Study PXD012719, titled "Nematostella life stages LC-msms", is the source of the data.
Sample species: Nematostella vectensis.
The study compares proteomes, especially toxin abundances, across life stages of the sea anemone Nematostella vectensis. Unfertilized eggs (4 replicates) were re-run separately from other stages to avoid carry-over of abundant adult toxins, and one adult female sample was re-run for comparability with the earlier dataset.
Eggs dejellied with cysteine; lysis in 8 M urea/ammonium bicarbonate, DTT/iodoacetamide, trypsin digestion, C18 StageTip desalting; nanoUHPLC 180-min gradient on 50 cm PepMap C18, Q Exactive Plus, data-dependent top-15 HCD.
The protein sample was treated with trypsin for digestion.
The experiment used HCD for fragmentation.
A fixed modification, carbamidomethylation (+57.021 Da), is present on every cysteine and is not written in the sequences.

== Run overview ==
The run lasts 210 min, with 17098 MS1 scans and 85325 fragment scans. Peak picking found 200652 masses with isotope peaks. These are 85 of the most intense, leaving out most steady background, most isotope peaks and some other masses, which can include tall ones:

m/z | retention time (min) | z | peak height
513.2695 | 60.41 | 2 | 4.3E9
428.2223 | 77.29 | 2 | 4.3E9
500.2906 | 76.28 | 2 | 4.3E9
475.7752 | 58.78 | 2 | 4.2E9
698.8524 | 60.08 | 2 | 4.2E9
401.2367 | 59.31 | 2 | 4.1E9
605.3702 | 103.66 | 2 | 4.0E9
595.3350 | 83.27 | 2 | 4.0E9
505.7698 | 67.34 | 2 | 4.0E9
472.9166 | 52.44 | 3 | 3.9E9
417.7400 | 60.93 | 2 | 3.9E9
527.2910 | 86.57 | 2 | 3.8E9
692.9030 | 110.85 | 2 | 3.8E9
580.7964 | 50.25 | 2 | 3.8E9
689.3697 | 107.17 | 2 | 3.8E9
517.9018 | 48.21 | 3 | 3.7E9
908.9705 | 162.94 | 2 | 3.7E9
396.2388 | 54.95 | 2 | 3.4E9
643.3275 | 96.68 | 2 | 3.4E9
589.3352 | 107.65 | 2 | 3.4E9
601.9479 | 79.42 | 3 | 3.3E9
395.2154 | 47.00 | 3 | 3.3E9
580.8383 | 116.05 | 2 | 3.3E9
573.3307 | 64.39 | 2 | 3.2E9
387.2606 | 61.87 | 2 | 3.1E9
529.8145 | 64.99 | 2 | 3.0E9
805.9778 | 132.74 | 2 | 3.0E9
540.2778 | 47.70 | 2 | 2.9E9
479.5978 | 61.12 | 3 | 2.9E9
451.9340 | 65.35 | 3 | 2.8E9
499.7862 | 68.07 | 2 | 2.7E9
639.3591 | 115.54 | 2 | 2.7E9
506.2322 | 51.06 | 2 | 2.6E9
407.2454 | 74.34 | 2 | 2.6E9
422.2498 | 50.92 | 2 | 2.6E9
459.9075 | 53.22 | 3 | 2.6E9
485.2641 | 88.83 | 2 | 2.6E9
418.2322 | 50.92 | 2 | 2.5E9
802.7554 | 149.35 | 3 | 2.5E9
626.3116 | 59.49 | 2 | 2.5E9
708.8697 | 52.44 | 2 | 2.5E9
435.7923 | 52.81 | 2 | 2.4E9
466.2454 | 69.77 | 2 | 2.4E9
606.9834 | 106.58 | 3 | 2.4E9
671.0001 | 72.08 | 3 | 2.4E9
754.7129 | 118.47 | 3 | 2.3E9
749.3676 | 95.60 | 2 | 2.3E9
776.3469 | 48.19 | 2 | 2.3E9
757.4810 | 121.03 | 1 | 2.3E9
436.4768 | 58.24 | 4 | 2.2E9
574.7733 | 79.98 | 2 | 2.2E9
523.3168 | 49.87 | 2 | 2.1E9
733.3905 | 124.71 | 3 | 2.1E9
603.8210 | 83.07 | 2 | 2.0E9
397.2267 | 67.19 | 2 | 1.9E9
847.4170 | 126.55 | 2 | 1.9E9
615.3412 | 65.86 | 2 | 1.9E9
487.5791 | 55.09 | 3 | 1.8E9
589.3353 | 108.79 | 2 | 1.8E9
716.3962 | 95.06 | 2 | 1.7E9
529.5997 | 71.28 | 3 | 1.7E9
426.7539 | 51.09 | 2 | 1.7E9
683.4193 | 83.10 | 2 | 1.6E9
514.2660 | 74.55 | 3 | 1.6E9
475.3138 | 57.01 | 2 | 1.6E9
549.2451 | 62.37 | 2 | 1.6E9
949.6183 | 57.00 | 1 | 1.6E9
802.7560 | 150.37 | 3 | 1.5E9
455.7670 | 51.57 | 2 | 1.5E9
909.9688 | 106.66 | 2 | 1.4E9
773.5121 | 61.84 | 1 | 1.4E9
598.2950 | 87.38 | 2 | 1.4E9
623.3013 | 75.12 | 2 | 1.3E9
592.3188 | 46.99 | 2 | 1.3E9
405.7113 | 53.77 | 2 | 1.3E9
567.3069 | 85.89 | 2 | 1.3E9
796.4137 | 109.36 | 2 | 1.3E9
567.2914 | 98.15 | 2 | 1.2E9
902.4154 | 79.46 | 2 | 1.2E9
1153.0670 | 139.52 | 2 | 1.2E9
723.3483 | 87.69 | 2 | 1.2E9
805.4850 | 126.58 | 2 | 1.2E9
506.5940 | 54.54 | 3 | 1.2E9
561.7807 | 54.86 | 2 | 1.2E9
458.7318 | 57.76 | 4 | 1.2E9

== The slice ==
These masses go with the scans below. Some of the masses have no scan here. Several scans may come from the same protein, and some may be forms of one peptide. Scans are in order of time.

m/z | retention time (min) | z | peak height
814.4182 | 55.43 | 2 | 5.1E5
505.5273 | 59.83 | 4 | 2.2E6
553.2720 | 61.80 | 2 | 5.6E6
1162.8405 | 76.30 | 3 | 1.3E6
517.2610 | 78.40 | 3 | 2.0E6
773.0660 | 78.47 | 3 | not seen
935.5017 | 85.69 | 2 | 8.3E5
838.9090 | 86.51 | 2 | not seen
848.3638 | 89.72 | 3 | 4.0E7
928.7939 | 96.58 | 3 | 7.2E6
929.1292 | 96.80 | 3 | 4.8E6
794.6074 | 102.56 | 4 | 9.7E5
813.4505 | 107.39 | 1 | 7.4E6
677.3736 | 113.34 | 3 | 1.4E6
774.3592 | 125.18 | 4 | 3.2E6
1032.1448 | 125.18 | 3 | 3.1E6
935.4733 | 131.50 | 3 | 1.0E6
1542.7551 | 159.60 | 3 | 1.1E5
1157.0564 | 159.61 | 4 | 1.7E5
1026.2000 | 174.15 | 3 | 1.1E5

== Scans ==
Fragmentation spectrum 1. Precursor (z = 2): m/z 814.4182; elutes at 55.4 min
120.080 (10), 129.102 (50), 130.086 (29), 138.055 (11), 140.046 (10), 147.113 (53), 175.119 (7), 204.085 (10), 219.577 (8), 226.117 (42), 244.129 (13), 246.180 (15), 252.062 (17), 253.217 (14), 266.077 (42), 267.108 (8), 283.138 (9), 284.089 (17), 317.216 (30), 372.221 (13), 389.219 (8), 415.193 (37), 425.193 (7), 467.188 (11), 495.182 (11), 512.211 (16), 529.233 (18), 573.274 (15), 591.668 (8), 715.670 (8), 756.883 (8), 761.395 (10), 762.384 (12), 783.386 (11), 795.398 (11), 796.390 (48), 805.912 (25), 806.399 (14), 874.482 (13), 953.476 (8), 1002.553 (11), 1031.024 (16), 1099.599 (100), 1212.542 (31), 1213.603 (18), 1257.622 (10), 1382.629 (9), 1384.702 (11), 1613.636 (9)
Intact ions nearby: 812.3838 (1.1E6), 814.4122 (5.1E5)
Marked peaks: 147.113 -> y1 +K, 246.180 -> y2 +V, 317.216 -> y3 +A, 761.395 -> y7, 874.482 -> y8 +L, 1002.553 -> y10 +GA, 1099.599 -> y11 +P, 1384.702 -> y14 +GNN, 244.129 -> b2 +DK, 415.193 -> b4 +GN, 529.233 -> b5 +N, 1212.542 -> b12, 1382.629 -> b14 +VA, 129.102 -> y1-H2O, 130.086 -> y1-NH3, 226.117 -> b2-H2O, 283.138 -> b3-H2O, 512.211 -> b5-NH3, 805.912 -> precursor-NH3++
Possible peptides:
1. DKGNNPGALSEEVAVK (confidence 99%)

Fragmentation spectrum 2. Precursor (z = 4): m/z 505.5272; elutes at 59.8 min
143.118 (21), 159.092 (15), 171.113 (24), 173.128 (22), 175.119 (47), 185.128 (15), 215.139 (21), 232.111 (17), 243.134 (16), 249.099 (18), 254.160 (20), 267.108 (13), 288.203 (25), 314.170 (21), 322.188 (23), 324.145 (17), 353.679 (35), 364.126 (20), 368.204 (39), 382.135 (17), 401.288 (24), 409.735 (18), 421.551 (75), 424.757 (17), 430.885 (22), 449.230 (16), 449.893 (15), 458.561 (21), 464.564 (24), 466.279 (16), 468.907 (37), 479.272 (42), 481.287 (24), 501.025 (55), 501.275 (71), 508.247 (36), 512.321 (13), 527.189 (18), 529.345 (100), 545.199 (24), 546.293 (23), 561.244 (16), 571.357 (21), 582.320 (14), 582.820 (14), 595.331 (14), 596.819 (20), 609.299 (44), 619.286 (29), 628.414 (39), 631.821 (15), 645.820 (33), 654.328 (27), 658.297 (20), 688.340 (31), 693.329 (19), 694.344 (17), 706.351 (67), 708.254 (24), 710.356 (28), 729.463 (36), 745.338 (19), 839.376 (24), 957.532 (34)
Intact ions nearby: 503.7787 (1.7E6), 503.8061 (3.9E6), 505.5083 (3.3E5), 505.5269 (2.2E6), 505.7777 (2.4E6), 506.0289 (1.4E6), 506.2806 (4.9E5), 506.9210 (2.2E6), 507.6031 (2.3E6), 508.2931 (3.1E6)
Marked peaks: 175.119 -> y1 +R, 288.203 -> y2 +I, 401.288 -> y3 +I, 529.345 -> y4 +Q, 628.414 -> y5 +V, 729.463 -> y6 +T, 254.160 -> b2 +RP, 368.204 -> b3 +N, 481.287 -> b4 +L, 595.331 -> b5 +N, 710.356 -> b6 +D, 645.820 -> b10++, 430.885 -> b10+++, 464.564 -> b11+++ +T, 512.321 -> y4-NH3, 424.757 -> y7-H2O++, 582.320 -> y9-H2O++, 693.329 -> b6-NH3, 501.025 -> precursor-H2O++++, 501.275 -> precursor-NH3++++, 159.092 -> imm(W), 582.820 -> y9-H2O++ 13C
Possible peptides:
1. RPNLNDKEWHTVQIIR (confidence 99%)

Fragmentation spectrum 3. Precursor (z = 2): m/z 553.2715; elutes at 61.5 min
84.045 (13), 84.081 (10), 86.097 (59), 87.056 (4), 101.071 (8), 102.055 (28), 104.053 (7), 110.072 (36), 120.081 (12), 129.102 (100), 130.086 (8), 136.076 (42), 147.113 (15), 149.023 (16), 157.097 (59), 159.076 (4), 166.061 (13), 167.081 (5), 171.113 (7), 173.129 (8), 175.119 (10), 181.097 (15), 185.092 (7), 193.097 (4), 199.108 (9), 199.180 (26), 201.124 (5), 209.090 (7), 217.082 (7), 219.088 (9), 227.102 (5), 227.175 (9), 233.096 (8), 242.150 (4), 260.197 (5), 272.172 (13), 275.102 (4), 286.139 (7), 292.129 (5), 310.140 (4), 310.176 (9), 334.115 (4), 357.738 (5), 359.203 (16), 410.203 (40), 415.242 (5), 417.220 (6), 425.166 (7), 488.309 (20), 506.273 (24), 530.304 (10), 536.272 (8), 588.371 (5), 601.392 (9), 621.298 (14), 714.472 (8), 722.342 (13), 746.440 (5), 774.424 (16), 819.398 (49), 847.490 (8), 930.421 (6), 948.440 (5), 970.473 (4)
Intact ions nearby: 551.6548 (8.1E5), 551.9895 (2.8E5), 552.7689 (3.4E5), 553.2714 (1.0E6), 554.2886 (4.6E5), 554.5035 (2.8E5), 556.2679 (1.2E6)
Marked peaks: 175.119 -> y1 +R, 272.172 -> y2 +P, 359.203 -> y3 +S, 506.273 -> y4 +F, 621.298 -> y5 +D, 722.342 -> y6 +T, 819.398 -> y7 +P, 410.203 -> y7++, 948.440 -> y8 +E, 157.097 -> b2 +GV, 286.139 -> b3 +E, 930.421 -> b9, 129.102 -> a2, 167.081 -> internal SP-H2O, 171.113 -> internal PT-CO, 181.097 -> internal PT-H2O, 185.092 -> internal SP, 199.108 -> internal PT, 217.082 -> internal TD, 227.102 -> internal EP, 84.045 -> imm(E-H2O), 102.055 -> imm(E), 120.081 -> imm(F)
Possible peptides:
1. GVEPTDFSPR picked at isotope +1 (confidence 99%)

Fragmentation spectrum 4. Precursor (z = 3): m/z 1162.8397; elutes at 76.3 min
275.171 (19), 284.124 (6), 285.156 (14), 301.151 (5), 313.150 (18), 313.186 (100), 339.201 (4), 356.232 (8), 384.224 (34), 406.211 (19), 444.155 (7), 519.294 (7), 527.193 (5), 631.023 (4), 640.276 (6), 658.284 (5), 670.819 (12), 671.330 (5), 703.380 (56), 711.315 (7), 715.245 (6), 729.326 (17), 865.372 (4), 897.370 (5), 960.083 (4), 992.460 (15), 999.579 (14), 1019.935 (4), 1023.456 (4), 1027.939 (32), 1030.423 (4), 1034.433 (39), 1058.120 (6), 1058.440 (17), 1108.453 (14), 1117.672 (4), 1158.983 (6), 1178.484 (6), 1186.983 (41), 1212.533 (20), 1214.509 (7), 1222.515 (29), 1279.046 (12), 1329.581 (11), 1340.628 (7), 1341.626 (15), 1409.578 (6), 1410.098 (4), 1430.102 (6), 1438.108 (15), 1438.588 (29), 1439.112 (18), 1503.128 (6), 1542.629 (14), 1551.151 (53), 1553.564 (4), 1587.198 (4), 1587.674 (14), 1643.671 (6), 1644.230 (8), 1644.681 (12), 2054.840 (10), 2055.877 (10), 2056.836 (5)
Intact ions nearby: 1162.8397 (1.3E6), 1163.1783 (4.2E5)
Marked peaks: 275.171 -> y3 +AGK, 406.211 -> y4 +M, 519.294 -> y5 +L, 703.380 -> y7 +PS, 992.460 -> y9 +CE, 1212.533 -> y11 +GY, 1340.628 -> y12 +K, 670.819 -> y12++, 865.372 -> y15++ +CND, 1027.939 -> y18++ +PNN, 1186.983 -> y21++ +GTC, 1222.515 -> y22++ +A, 1279.046 -> y23++ +L, 1329.581 -> y24++ +T, 1409.578 -> y25++ +C, 1438.108 -> y26++ +G, 1551.151 -> y28++ +PE, 1643.671 -> y30++ +NA, 313.186 -> b3 +VVN, 384.224 -> b4 +A, 1178.484 -> y21-NH3++, 1542.629 -> y28-NH3++, 284.124 -> internal PEG, 285.156 -> internal VNA, 301.151 -> internal DKG, 444.155 -> internal PEGC, 658.284 -> internal PEGCTL, 715.245 -> internal PNNCND, 1341.626 -> y12 13C
Possible peptides:
1. VVNAPEGCTLAGTCPNNCNDKGYCEPSLMAGK picked at isotope +2 (confidence 99%)

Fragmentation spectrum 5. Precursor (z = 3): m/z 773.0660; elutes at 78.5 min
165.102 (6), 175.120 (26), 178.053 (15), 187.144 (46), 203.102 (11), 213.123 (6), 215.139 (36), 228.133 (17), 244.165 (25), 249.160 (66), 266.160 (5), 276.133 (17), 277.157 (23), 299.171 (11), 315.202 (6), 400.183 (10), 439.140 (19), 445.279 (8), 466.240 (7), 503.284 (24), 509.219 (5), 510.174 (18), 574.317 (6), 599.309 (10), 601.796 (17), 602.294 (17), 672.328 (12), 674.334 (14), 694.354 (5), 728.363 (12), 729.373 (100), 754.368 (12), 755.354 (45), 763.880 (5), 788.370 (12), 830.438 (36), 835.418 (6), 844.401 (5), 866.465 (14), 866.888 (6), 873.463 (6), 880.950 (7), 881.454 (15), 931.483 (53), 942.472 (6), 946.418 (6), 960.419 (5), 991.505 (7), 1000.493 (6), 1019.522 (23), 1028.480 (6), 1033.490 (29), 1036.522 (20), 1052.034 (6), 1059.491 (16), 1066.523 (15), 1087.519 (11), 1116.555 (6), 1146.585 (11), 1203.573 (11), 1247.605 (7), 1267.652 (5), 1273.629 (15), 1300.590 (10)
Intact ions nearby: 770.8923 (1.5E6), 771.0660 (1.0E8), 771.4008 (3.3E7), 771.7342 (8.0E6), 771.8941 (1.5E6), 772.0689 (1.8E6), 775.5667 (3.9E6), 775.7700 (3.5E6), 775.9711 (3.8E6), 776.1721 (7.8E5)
Marked peaks: 445.279 -> y4, 574.317 -> y5 +E, 830.438 -> y8 +GAQ, 931.483 -> y9 +T, 466.240 -> y9++, 1052.034 -> y20++, 215.139 -> b2 +TI, 601.796 -> b11++, 1273.629 -> b12 +A, 1036.522 -> b20++, 835.418 -> y16-H2O++, 763.880 -> b15-H2O++, 187.144 -> a2, 299.171 -> internal AQV, 400.183 -> internal AQEA, 602.294 -> b11++ 13C
Possible peptides:
1. TILSSQKEAEDAITGAQEAQVK (confidence 90%)

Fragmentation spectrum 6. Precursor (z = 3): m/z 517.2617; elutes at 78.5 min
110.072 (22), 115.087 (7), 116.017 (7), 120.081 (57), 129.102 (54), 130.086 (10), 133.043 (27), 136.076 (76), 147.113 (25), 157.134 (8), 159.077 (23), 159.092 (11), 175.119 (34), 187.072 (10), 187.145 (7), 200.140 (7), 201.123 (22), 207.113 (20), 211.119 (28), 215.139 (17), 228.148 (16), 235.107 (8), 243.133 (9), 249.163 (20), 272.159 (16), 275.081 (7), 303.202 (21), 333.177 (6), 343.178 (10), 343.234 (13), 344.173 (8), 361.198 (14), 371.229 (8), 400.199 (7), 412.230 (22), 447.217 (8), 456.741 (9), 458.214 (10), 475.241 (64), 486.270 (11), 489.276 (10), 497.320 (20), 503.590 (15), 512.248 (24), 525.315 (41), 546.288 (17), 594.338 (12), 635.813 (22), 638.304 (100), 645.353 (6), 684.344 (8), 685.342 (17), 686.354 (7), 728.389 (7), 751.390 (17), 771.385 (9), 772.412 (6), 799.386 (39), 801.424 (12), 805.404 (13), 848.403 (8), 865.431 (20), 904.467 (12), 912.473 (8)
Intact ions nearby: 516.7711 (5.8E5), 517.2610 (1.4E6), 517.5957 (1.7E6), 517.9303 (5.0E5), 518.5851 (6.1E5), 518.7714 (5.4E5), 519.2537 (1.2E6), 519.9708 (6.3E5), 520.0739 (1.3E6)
Marked peaks: 175.119 -> y1 +R, 361.198 -> y2 +W, 475.241 -> y3 +N, 638.304 -> y4 +Y, 751.390 -> y5 +L, 865.431 -> y6 +N, 228.148 -> b2 +AR, 412.230 -> b4 +PS, 525.315 -> b5 +L, 685.342 -> b6 +C, 343.178 -> b6++, 799.386 -> b7 +N, 400.199 -> b7++, 912.473 -> b8 +L, 456.741 -> b8++, 344.173 -> y2-NH3, 458.214 -> y3-NH3, 848.403 -> y6-NH3, 211.119 -> b2-NH3, 497.320 -> a5, 201.123 -> internal SL, 275.081 -> internal CN, 133.043 -> imm(C(cam)), 136.076 -> imm(Y), 159.092 -> imm(W)
Possible peptides:
1. ARPSLCNLYNWR (confidence 99%)

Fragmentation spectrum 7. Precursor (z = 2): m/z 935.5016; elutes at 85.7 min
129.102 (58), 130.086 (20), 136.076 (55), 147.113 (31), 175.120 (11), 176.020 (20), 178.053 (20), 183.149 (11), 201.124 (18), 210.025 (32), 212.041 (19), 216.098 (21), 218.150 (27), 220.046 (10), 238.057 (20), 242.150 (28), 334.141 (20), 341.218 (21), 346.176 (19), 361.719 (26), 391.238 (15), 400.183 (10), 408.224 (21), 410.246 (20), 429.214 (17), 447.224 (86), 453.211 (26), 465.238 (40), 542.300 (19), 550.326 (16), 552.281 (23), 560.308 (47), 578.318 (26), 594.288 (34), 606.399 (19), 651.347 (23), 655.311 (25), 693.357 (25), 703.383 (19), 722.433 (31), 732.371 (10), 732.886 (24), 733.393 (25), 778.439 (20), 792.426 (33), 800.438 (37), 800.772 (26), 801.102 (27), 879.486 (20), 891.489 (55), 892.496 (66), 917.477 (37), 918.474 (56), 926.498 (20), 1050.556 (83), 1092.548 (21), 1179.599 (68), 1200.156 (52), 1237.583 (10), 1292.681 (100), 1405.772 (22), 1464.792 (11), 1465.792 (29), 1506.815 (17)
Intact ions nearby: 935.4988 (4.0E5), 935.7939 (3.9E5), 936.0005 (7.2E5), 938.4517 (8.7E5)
Marked peaks: 147.113 -> y1 +K, 218.150 -> y2 +A, 606.399 -> y5 +KFL, 778.439 -> y7 +GD, 879.486 -> y8 +T, 1050.556 -> y10 +GN, 1179.599 -> y11 +E, 1292.681 -> y12 +I, 1405.772 -> y13 +I, 703.383 -> y13++, 1506.815 -> y14 +T, 201.124 -> b2 +LS, 465.238 -> b4 +YT, 578.318 -> b5 +I, 1092.548 -> b10, 129.102 -> y1-H2O, 130.086 -> y1-NH3, 346.176 -> b3-H2O, 447.224 -> b4-H2O, 560.308 -> b5-H2O, 550.326 -> a5, 926.498 -> precursor-H2O++, 216.098 -> internal NT, 136.076 -> imm(Y)
Possible peptides:
1. LSYTIIEGNTGDKFLAK (confidence 99%)

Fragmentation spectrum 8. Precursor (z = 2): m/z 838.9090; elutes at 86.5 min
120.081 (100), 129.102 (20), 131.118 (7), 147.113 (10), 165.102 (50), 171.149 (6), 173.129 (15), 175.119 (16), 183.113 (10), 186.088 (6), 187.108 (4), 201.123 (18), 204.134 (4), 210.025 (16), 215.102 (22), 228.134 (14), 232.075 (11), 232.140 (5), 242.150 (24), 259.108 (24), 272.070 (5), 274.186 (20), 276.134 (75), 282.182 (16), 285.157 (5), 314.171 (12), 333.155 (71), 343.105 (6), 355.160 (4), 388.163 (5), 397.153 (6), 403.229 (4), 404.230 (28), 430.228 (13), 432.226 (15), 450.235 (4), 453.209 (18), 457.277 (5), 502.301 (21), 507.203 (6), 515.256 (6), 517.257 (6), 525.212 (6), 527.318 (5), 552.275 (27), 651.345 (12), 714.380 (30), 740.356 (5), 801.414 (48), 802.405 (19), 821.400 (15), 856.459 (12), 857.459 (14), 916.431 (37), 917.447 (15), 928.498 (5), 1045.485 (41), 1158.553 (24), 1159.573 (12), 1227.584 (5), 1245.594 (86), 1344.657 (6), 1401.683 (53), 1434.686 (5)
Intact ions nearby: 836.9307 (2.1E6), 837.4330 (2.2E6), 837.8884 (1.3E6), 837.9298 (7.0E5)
Marked peaks: 175.119 -> y1 +R, 274.186 -> y2 +V, 403.229 -> y3 +E, 502.301 -> y4 +V, 714.380 -> y6 +PD, 801.414 -> y7 +S, 916.431 -> y8 +D, 1045.485 -> y9 +E, 1158.553 -> y10 +L, 1245.594 -> y11 +S, 1344.657 -> y12 +V, 1401.683 -> y13 +G, 276.134 -> b2 +FQ, 333.155 -> b3 +G, 432.226 -> b4 +V, 1227.584 -> y11-H2O, 259.108 -> b2-NH3, 404.230 -> a4, 173.129 -> internal SL-CO, 183.113 -> internal SL-H2O, 186.088 -> internal QG, 187.108 -> internal VS, 201.123 -> internal SL, 215.102 -> internal DV, 285.157 -> internal QGV, 120.081 -> imm(F)
Possible peptides:
1. FQGVSLEDSPDVEVR (confidence 99%)

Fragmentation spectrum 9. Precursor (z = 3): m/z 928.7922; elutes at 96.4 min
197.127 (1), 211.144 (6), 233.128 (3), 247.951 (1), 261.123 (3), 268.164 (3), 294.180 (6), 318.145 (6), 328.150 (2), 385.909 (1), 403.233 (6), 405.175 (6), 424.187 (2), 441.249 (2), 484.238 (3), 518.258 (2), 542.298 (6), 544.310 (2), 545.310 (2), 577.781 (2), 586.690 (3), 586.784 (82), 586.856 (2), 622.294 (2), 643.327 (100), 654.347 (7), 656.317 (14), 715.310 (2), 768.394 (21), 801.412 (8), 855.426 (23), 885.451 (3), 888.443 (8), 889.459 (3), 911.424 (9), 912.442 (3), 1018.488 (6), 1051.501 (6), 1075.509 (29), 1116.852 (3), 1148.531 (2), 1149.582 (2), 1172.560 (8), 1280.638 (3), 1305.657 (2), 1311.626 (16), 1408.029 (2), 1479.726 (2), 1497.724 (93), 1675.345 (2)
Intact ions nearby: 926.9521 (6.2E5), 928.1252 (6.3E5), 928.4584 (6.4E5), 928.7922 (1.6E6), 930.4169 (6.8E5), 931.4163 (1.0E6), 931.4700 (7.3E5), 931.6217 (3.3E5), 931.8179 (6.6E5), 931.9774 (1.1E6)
Marked peaks: nothing assigned
Possible peptides: no reliable match

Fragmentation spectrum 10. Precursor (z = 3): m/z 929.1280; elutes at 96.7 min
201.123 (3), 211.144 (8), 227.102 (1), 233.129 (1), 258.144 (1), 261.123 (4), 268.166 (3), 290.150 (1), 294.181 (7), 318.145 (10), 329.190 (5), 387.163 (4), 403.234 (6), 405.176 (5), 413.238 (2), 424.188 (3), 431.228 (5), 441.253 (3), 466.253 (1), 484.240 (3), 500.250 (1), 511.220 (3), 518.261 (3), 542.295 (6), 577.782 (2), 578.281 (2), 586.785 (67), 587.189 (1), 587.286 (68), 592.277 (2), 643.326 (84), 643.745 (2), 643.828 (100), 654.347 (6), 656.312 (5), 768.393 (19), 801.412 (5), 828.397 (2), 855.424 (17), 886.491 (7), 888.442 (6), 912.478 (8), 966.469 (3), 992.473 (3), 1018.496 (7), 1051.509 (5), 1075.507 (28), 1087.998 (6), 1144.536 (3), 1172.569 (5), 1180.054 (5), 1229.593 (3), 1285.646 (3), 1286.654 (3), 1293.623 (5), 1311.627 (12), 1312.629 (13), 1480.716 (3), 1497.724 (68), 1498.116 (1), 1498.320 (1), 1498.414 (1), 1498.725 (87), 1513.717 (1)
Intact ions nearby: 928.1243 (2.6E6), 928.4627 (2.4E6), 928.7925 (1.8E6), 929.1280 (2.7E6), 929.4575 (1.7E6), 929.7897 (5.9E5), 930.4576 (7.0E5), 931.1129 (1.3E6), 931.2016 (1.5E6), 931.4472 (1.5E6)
Marked peaks: nothing assigned
Possible peptides: unassigned

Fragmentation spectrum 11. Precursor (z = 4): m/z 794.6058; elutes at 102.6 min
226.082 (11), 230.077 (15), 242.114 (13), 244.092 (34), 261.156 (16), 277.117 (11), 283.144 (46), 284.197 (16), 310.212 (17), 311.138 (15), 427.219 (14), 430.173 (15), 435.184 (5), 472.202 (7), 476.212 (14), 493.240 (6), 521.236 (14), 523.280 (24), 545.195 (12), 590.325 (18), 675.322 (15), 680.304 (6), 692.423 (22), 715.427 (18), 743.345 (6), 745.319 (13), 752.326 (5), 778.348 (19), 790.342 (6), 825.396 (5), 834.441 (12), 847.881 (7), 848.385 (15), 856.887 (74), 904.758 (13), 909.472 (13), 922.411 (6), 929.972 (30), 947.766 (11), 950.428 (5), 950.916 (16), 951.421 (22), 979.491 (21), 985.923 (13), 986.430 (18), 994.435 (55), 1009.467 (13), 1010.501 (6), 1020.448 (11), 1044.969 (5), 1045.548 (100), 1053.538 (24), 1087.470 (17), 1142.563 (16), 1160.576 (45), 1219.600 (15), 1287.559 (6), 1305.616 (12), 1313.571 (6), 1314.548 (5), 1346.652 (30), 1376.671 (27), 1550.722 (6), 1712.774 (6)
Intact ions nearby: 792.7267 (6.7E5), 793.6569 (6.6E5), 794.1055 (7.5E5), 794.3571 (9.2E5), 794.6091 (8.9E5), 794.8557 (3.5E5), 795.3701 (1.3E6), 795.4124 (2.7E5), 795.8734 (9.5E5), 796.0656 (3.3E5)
Marked peaks: 261.156 -> y2 +NK, 675.322 -> y5 +NHY, 790.342 -> y6 +D, 1020.448 -> y8 +MV, 1712.774 -> y14, 856.887 -> y14++, 922.411 -> y15++ +M, 950.916 -> y16++ +G, 994.435 -> y17++ +S, 1009.467 -> y26+++, 311.138 -> b2 +FY, 745.319 -> b6, 1087.470 -> b9 +IND, 847.881 -> y14-H2O++, 848.385 -> y14-NH3++, 985.923 -> y17-NH3++, 1313.571 -> b12-NH3, 283.144 -> a2, 427.219 -> internal PLTD, 435.184 -> internal TGFE, 472.202 -> internal EIND, 951.421 -> y16++ 13C, 986.430 -> y17-NH3++ 13C
Possible peptides:
1. FYTGFEINDVSGMPLTDHEMVDNHYNK picked at isotope +2 (confidence 85%)

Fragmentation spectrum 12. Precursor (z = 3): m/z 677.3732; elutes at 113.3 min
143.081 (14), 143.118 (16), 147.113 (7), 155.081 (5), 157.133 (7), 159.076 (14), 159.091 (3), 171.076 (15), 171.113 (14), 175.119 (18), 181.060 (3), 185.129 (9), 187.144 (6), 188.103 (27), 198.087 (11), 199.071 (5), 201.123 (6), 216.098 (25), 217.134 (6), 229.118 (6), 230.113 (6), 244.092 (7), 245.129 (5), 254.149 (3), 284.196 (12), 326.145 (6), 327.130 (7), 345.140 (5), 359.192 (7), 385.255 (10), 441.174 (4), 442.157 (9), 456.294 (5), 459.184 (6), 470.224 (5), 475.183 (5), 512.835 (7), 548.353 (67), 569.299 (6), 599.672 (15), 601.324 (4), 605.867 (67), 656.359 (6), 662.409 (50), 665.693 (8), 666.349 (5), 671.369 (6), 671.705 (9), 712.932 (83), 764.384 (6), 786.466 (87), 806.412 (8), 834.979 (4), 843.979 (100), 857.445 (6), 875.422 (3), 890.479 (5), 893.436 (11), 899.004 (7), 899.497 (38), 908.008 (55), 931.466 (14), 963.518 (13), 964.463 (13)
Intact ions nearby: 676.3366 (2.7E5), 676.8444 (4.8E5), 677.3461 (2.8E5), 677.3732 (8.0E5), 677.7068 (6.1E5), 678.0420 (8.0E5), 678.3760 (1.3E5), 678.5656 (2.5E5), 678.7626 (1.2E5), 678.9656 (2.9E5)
Marked peaks: 175.119 -> y1 +R, 385.255 -> y3 +PI, 456.294 -> y8++, 512.835 -> y9++ +I, 548.353 -> y10++ +A, 605.867 -> y11++ +D, 662.409 -> y12++ +I, 712.932 -> y13++ +T, 786.466 -> y14++ +F, 843.979 -> y15++ +D, 908.008 -> y16++ +Q, 216.098 -> b2 +NT, 459.184 -> b4 +QD, 834.979 -> y15-H2O++, 899.004 -> y16-H2O++, 899.497 -> y16-NH3++, 198.087 -> b2-H2O, 199.071 -> b2-NH3, 326.145 -> b3-H2O, 327.130 -> b3-NH3, 441.174 -> b4-H2O, 442.157 -> b4-NH3, 188.103 -> a2, 671.369 -> precursor-H2O+++, 157.133 -> internal AI-CO, 159.076 -> internal TG, 185.129 -> internal AI, 201.123 -> internal ID-CO, 229.118 -> internal ID, 230.113 -> internal TQ, 244.092 -> internal QD, 345.140 -> internal TQD, 671.705 -> precursor-H2O+++ 13C
Possible peptides:
1. NTQDFTIDAITGVIRPIR (confidence 99%)

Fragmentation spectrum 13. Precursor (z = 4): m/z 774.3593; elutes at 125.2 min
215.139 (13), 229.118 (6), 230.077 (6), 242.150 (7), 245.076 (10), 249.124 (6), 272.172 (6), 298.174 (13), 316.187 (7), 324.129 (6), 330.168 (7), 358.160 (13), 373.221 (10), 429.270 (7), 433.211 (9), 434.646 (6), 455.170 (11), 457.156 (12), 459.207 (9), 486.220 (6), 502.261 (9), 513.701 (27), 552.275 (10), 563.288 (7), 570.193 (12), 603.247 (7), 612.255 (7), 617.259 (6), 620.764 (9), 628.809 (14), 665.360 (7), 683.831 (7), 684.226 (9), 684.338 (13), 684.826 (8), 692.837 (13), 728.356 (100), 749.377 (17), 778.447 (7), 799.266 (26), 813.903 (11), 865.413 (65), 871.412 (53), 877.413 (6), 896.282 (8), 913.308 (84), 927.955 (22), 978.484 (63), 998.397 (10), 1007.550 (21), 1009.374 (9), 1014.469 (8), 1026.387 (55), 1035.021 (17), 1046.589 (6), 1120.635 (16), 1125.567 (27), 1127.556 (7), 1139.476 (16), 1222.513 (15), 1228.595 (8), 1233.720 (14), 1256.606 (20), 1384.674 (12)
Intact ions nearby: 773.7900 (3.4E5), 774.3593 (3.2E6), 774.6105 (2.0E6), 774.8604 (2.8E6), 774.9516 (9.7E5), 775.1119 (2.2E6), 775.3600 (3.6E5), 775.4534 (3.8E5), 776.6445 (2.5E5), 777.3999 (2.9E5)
Marked peaks: 272.172 -> y2 +PR, 373.221 -> y3 +T, 502.261 -> y4 +E, 728.356 -> y6 +PE, 865.413 -> y7 +H, 433.211 -> y7++, 1125.567 -> y9 +FI, 563.288 -> y9++, 1256.606 -> y10 +M, 628.809 -> y10++, 1384.674 -> y11 +Q, 692.837 -> y11++, 749.377 -> y12++ +L, 813.903 -> y13++ +E, 871.412 -> y14++ +D, 927.955 -> y15++ +I, 1035.021 -> y17++ +LT, 324.129 -> b3 +HAD, 455.170 -> b4 +M, 570.193 -> b5 +D, 799.266 -> b7 +ND, 913.308 -> b8 +N, 457.156 -> b8++, 1026.387 -> b9 +L, 513.701 -> b9++, 1139.476 -> b10 +L, 620.764 -> b11++ +T, 683.831 -> y11-H2O++, 896.282 -> b8-NH3, 1009.374 -> b9-NH3, 1222.513 -> b11-H2O, 612.255 -> b11-NH3++, 998.397 -> a9, 215.139 -> internal LT, 229.118 -> internal ID, 230.077 -> internal DN, 242.150 -> internal LQ, 245.076 -> internal DE, 330.168 -> internal TID, 358.160 -> internal IDE, 459.207 -> internal TIDE, 486.220 -> internal DELQ
Possible peptides:
1. HADMDNDNLLTIDELQMFIHPEETPR (confidence 99%)
Probably mixed in: TTIILTQLIGNYAK (2+, m/z 774.95): 316.187 -> b3, 429.270 -> b4, 552.275 -> y5, 665.360 -> y6, 778.447 -> y7, 1007.550 -> y9, 1120.635 -> y10, 1233.720 -> y11

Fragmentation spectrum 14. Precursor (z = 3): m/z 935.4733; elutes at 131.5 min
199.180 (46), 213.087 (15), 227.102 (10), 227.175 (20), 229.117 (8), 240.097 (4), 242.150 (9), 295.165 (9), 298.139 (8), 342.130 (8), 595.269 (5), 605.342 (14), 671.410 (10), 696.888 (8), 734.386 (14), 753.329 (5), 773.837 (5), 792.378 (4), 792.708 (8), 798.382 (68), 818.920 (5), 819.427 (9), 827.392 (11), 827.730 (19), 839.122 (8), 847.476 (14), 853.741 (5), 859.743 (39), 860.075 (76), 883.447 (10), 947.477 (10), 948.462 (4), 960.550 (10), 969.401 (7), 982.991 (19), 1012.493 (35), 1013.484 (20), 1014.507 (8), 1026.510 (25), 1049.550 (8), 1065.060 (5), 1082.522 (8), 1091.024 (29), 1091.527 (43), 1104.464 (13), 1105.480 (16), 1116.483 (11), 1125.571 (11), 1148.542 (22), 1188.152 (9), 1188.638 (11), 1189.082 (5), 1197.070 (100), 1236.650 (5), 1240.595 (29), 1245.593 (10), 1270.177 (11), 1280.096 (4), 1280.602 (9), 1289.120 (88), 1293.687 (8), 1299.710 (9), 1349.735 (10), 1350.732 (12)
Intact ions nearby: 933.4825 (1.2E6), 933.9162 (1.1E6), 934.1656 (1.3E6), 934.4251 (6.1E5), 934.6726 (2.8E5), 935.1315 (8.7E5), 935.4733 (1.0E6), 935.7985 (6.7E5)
Marked peaks: 605.342 -> y5, 734.386 -> y6 +E, 847.476 -> y7 +L, 960.550 -> y8 +L, 1236.650 -> y10 +EF, 696.888 -> y11++ +R, 818.920 -> y13++ +ED, 883.447 -> y14++ +E, 947.477 -> y15++ +Q, 982.991 -> y16++ +A, 1026.510 -> y17++ +S, 1091.024 -> y18++ +E, 1148.542 -> y19++ +D, 1197.070 -> y20++ +P, 1240.595 -> y21++ +S, 827.392 -> y21+++, 1289.120 -> y22++ +P, 859.743 -> y22+++, 227.175 -> b2 +LL, 1082.522 -> y18-NH3++, 1280.096 -> y22-H2O++, 1280.602 -> y22-NH3++, 1091.527 -> b19-NH3++, 199.180 -> a2, 213.087 -> internal PD, 342.130 -> internal PDE, 819.427 -> y13++ 13C, 827.730 -> y21+++ 13C, 860.075 -> y22+++ 13C
Possible peptides:
1. LLPSPDESAQEEDREFLLEMLVSR picked at isotope +1 (confidence 90%)

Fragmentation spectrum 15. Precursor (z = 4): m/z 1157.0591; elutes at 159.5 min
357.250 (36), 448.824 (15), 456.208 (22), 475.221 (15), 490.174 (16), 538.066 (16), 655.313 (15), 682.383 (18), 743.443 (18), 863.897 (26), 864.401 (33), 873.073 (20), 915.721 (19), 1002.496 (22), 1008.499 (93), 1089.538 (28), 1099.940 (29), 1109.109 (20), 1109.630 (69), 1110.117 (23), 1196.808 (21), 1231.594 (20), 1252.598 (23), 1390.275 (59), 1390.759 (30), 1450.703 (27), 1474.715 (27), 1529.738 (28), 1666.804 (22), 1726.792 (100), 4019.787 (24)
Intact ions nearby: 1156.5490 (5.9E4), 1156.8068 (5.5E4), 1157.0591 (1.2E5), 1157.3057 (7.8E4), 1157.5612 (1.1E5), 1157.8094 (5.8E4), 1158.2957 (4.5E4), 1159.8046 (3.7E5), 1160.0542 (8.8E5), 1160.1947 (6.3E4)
Marked peaks: 357.250 -> y3 +LPK, 1002.496 -> y9, 1089.538 -> y10 +S, 1252.598 -> y11 +Y, 1726.792 -> y15, 863.897 -> y15++, 1474.715 -> b13, 456.208 -> internal PTEQ, 475.221 -> internal PTEF, 682.383 -> internal PTEQIL, 864.401 -> y15++ 13C
Possible peptides:
1. LSQIDAINDMPLYPTEQILWDENVVPTEFYSGEDCLALPK picked at isotope +1 (confidence 50%)
2. LSQIDAINDMPLYPTEQILWDEN(deam)VVPTEFYSGEDCLALPK (confidence 5%)

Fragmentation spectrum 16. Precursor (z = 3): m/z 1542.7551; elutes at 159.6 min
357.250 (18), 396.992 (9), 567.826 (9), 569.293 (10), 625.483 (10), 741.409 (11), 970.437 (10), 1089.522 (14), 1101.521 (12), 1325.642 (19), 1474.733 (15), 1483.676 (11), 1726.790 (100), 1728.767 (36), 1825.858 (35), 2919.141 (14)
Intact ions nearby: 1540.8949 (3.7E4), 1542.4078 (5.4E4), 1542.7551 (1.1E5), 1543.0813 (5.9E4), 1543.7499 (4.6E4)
Marked peaks: 357.250 -> y3 +LPK, 1089.522 -> y10, 1726.790 -> y15, 1825.858 -> y16 +V, 741.409 -> b7, 1101.521 -> b10 +NDM, 1474.733 -> b13 +PLY, 569.293 -> internal PTEQI
Possible peptides:
1. LSQIDAINDMPLYPTEQILWDENVVPTEFYSGEDCLALPK picked at isotope +2 (confidence 55%)

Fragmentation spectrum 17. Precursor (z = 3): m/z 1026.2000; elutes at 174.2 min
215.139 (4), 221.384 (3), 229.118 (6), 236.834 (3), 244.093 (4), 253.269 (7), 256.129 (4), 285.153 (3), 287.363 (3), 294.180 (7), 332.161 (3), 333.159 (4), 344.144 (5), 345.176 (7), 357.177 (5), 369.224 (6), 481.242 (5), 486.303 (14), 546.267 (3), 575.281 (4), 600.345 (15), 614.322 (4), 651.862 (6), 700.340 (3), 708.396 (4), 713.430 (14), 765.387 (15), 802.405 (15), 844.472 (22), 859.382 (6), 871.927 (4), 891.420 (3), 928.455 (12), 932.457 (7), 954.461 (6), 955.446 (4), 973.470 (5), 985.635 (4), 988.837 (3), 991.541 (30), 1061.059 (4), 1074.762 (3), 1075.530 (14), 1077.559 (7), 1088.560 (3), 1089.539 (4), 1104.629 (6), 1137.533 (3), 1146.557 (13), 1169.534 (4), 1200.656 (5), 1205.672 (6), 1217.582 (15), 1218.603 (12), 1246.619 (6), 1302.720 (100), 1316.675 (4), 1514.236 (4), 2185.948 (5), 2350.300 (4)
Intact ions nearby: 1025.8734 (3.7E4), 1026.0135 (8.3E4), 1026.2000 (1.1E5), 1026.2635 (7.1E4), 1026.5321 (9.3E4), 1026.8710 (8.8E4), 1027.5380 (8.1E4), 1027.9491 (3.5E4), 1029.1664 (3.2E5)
Marked peaks: 486.303 -> y4, 600.345 -> y5 +N, 713.430 -> y6 +I, 844.472 -> y7 +M, 991.541 -> y8 +F, 1104.629 -> y9 +L, 1205.672 -> y10 +T, 1302.720 -> y11 +P, 651.862 -> y11++, 708.396 -> y12++ +I, 229.118 -> b2 +DL, 344.144 -> b3 +D, 859.382 -> b9, 954.461 -> b10-H2O, 955.446 -> b10-NH3, 215.139 -> internal TL, 244.093 -> internal EN, 285.153 -> internal NGL, 357.177 -> internal LEN
Possible peptides:
1. DLDSGSNGLIGFQLENIPTLFMINPLTR picked at isotope +1 (confidence 85%)

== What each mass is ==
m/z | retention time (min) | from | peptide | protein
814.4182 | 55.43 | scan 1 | DKGNNPGALSEEVAVK | Cadherin 3 (A0A4Y6AD02)
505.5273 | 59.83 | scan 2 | RPNLNDKEWHTVQIIR | Cadherin 3 (A0A4Y6AD02)
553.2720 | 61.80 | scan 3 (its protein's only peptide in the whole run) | GVEPTDFSPR picked at isotope +1 | v1g245604 (rests on one peptide)
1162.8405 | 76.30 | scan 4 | VVNAPEGCTLAGTCPNNCNDKGYCEPSLMAGK picked at isotope +2 | Cadherin 3 (A0A4Y6AD02)
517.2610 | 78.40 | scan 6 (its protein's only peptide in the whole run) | ARPSLCNLYNWR | RNA helicase aquarius (A7SMW5) (rests on one peptide)
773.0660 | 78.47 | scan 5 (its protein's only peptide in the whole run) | TILSSQKEAEDAITGAQEAQVK | MICOS complex subunit MIC60 (A7SYX7) (rests on one peptide)
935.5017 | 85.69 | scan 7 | LSYTIIEGNTGDKFLAK | Cadherin 3 (A0A4Y6AD02)
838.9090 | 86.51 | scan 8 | FQGVSLEDSPDVEVR | Cadherin 3 (A0A4Y6AD02)
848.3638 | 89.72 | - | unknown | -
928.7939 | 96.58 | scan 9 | unknown | -
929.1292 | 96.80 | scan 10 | unknown | -
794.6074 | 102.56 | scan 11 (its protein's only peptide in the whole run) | FYTGFEINDVSGMPLTDHEMVDNHYNK picked at isotope +2 | RNA helicase aquarius (A7SMW5) (rests on one peptide)
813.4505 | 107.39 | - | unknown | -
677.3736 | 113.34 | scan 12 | NTQDFTIDAITGVIRPIR | Cadherin 3 (A0A4Y6AD02)
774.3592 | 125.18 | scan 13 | HADMDNDNLLTIDELQMFIHPEETPR | Reticulocalbin-3 (A7SYP9)
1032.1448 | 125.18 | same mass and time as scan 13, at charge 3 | HADMDNDNLLTIDELQMFIHPEETPR | Reticulocalbin-3 (A7SYP9)
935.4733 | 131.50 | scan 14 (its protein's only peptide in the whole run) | LLPSPDESAQEEDREFLLEMLVSR picked at isotope +1 | RNA helicase aquarius (A7SMW5) (rests on one peptide)
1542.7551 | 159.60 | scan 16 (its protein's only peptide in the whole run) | LSQIDAINDMPLYPTEQILWDENVVPTEFYSGEDCLALPK picked at isotope +2 (uncertain) | RNA helicase aquarius (A7SMW5), if the peptide is right (rests on one peptide)
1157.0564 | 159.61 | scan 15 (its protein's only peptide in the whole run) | LSQIDAINDMPLYPTEQILWDENVVPTEFYSGEDCLALPK picked at isotope +1 (uncertain) | RNA helicase aquarius (A7SMW5), if the peptide is right (rests on one peptide)
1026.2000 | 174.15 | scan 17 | DLDSGSNGLIGFQLENIPTLFMINPLTR picked at isotope +1 | Cadherin 3 (A0A4Y6AD02)

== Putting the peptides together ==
- Scans 1, 2, 4, 7, 8, 12 and 17: 7 peptides of Cadherin 3 (A0A4Y6AD02). These scans cover residues 285-302, 1840-1867, 1945-1961, 2620-2635, 3689-3704, 3798-3829 and 4155-4169 of its 4462 residues.
- Scans 6, 11 and 14: 3 peptides of RNA helicase aquarius (NEMVEDRAFT_v1g172247, A7SMW5). These scans cover residues 284-310, 363-386 and 1109-1120 of its 1406 residues. Scans 15 and 16 may belong here too.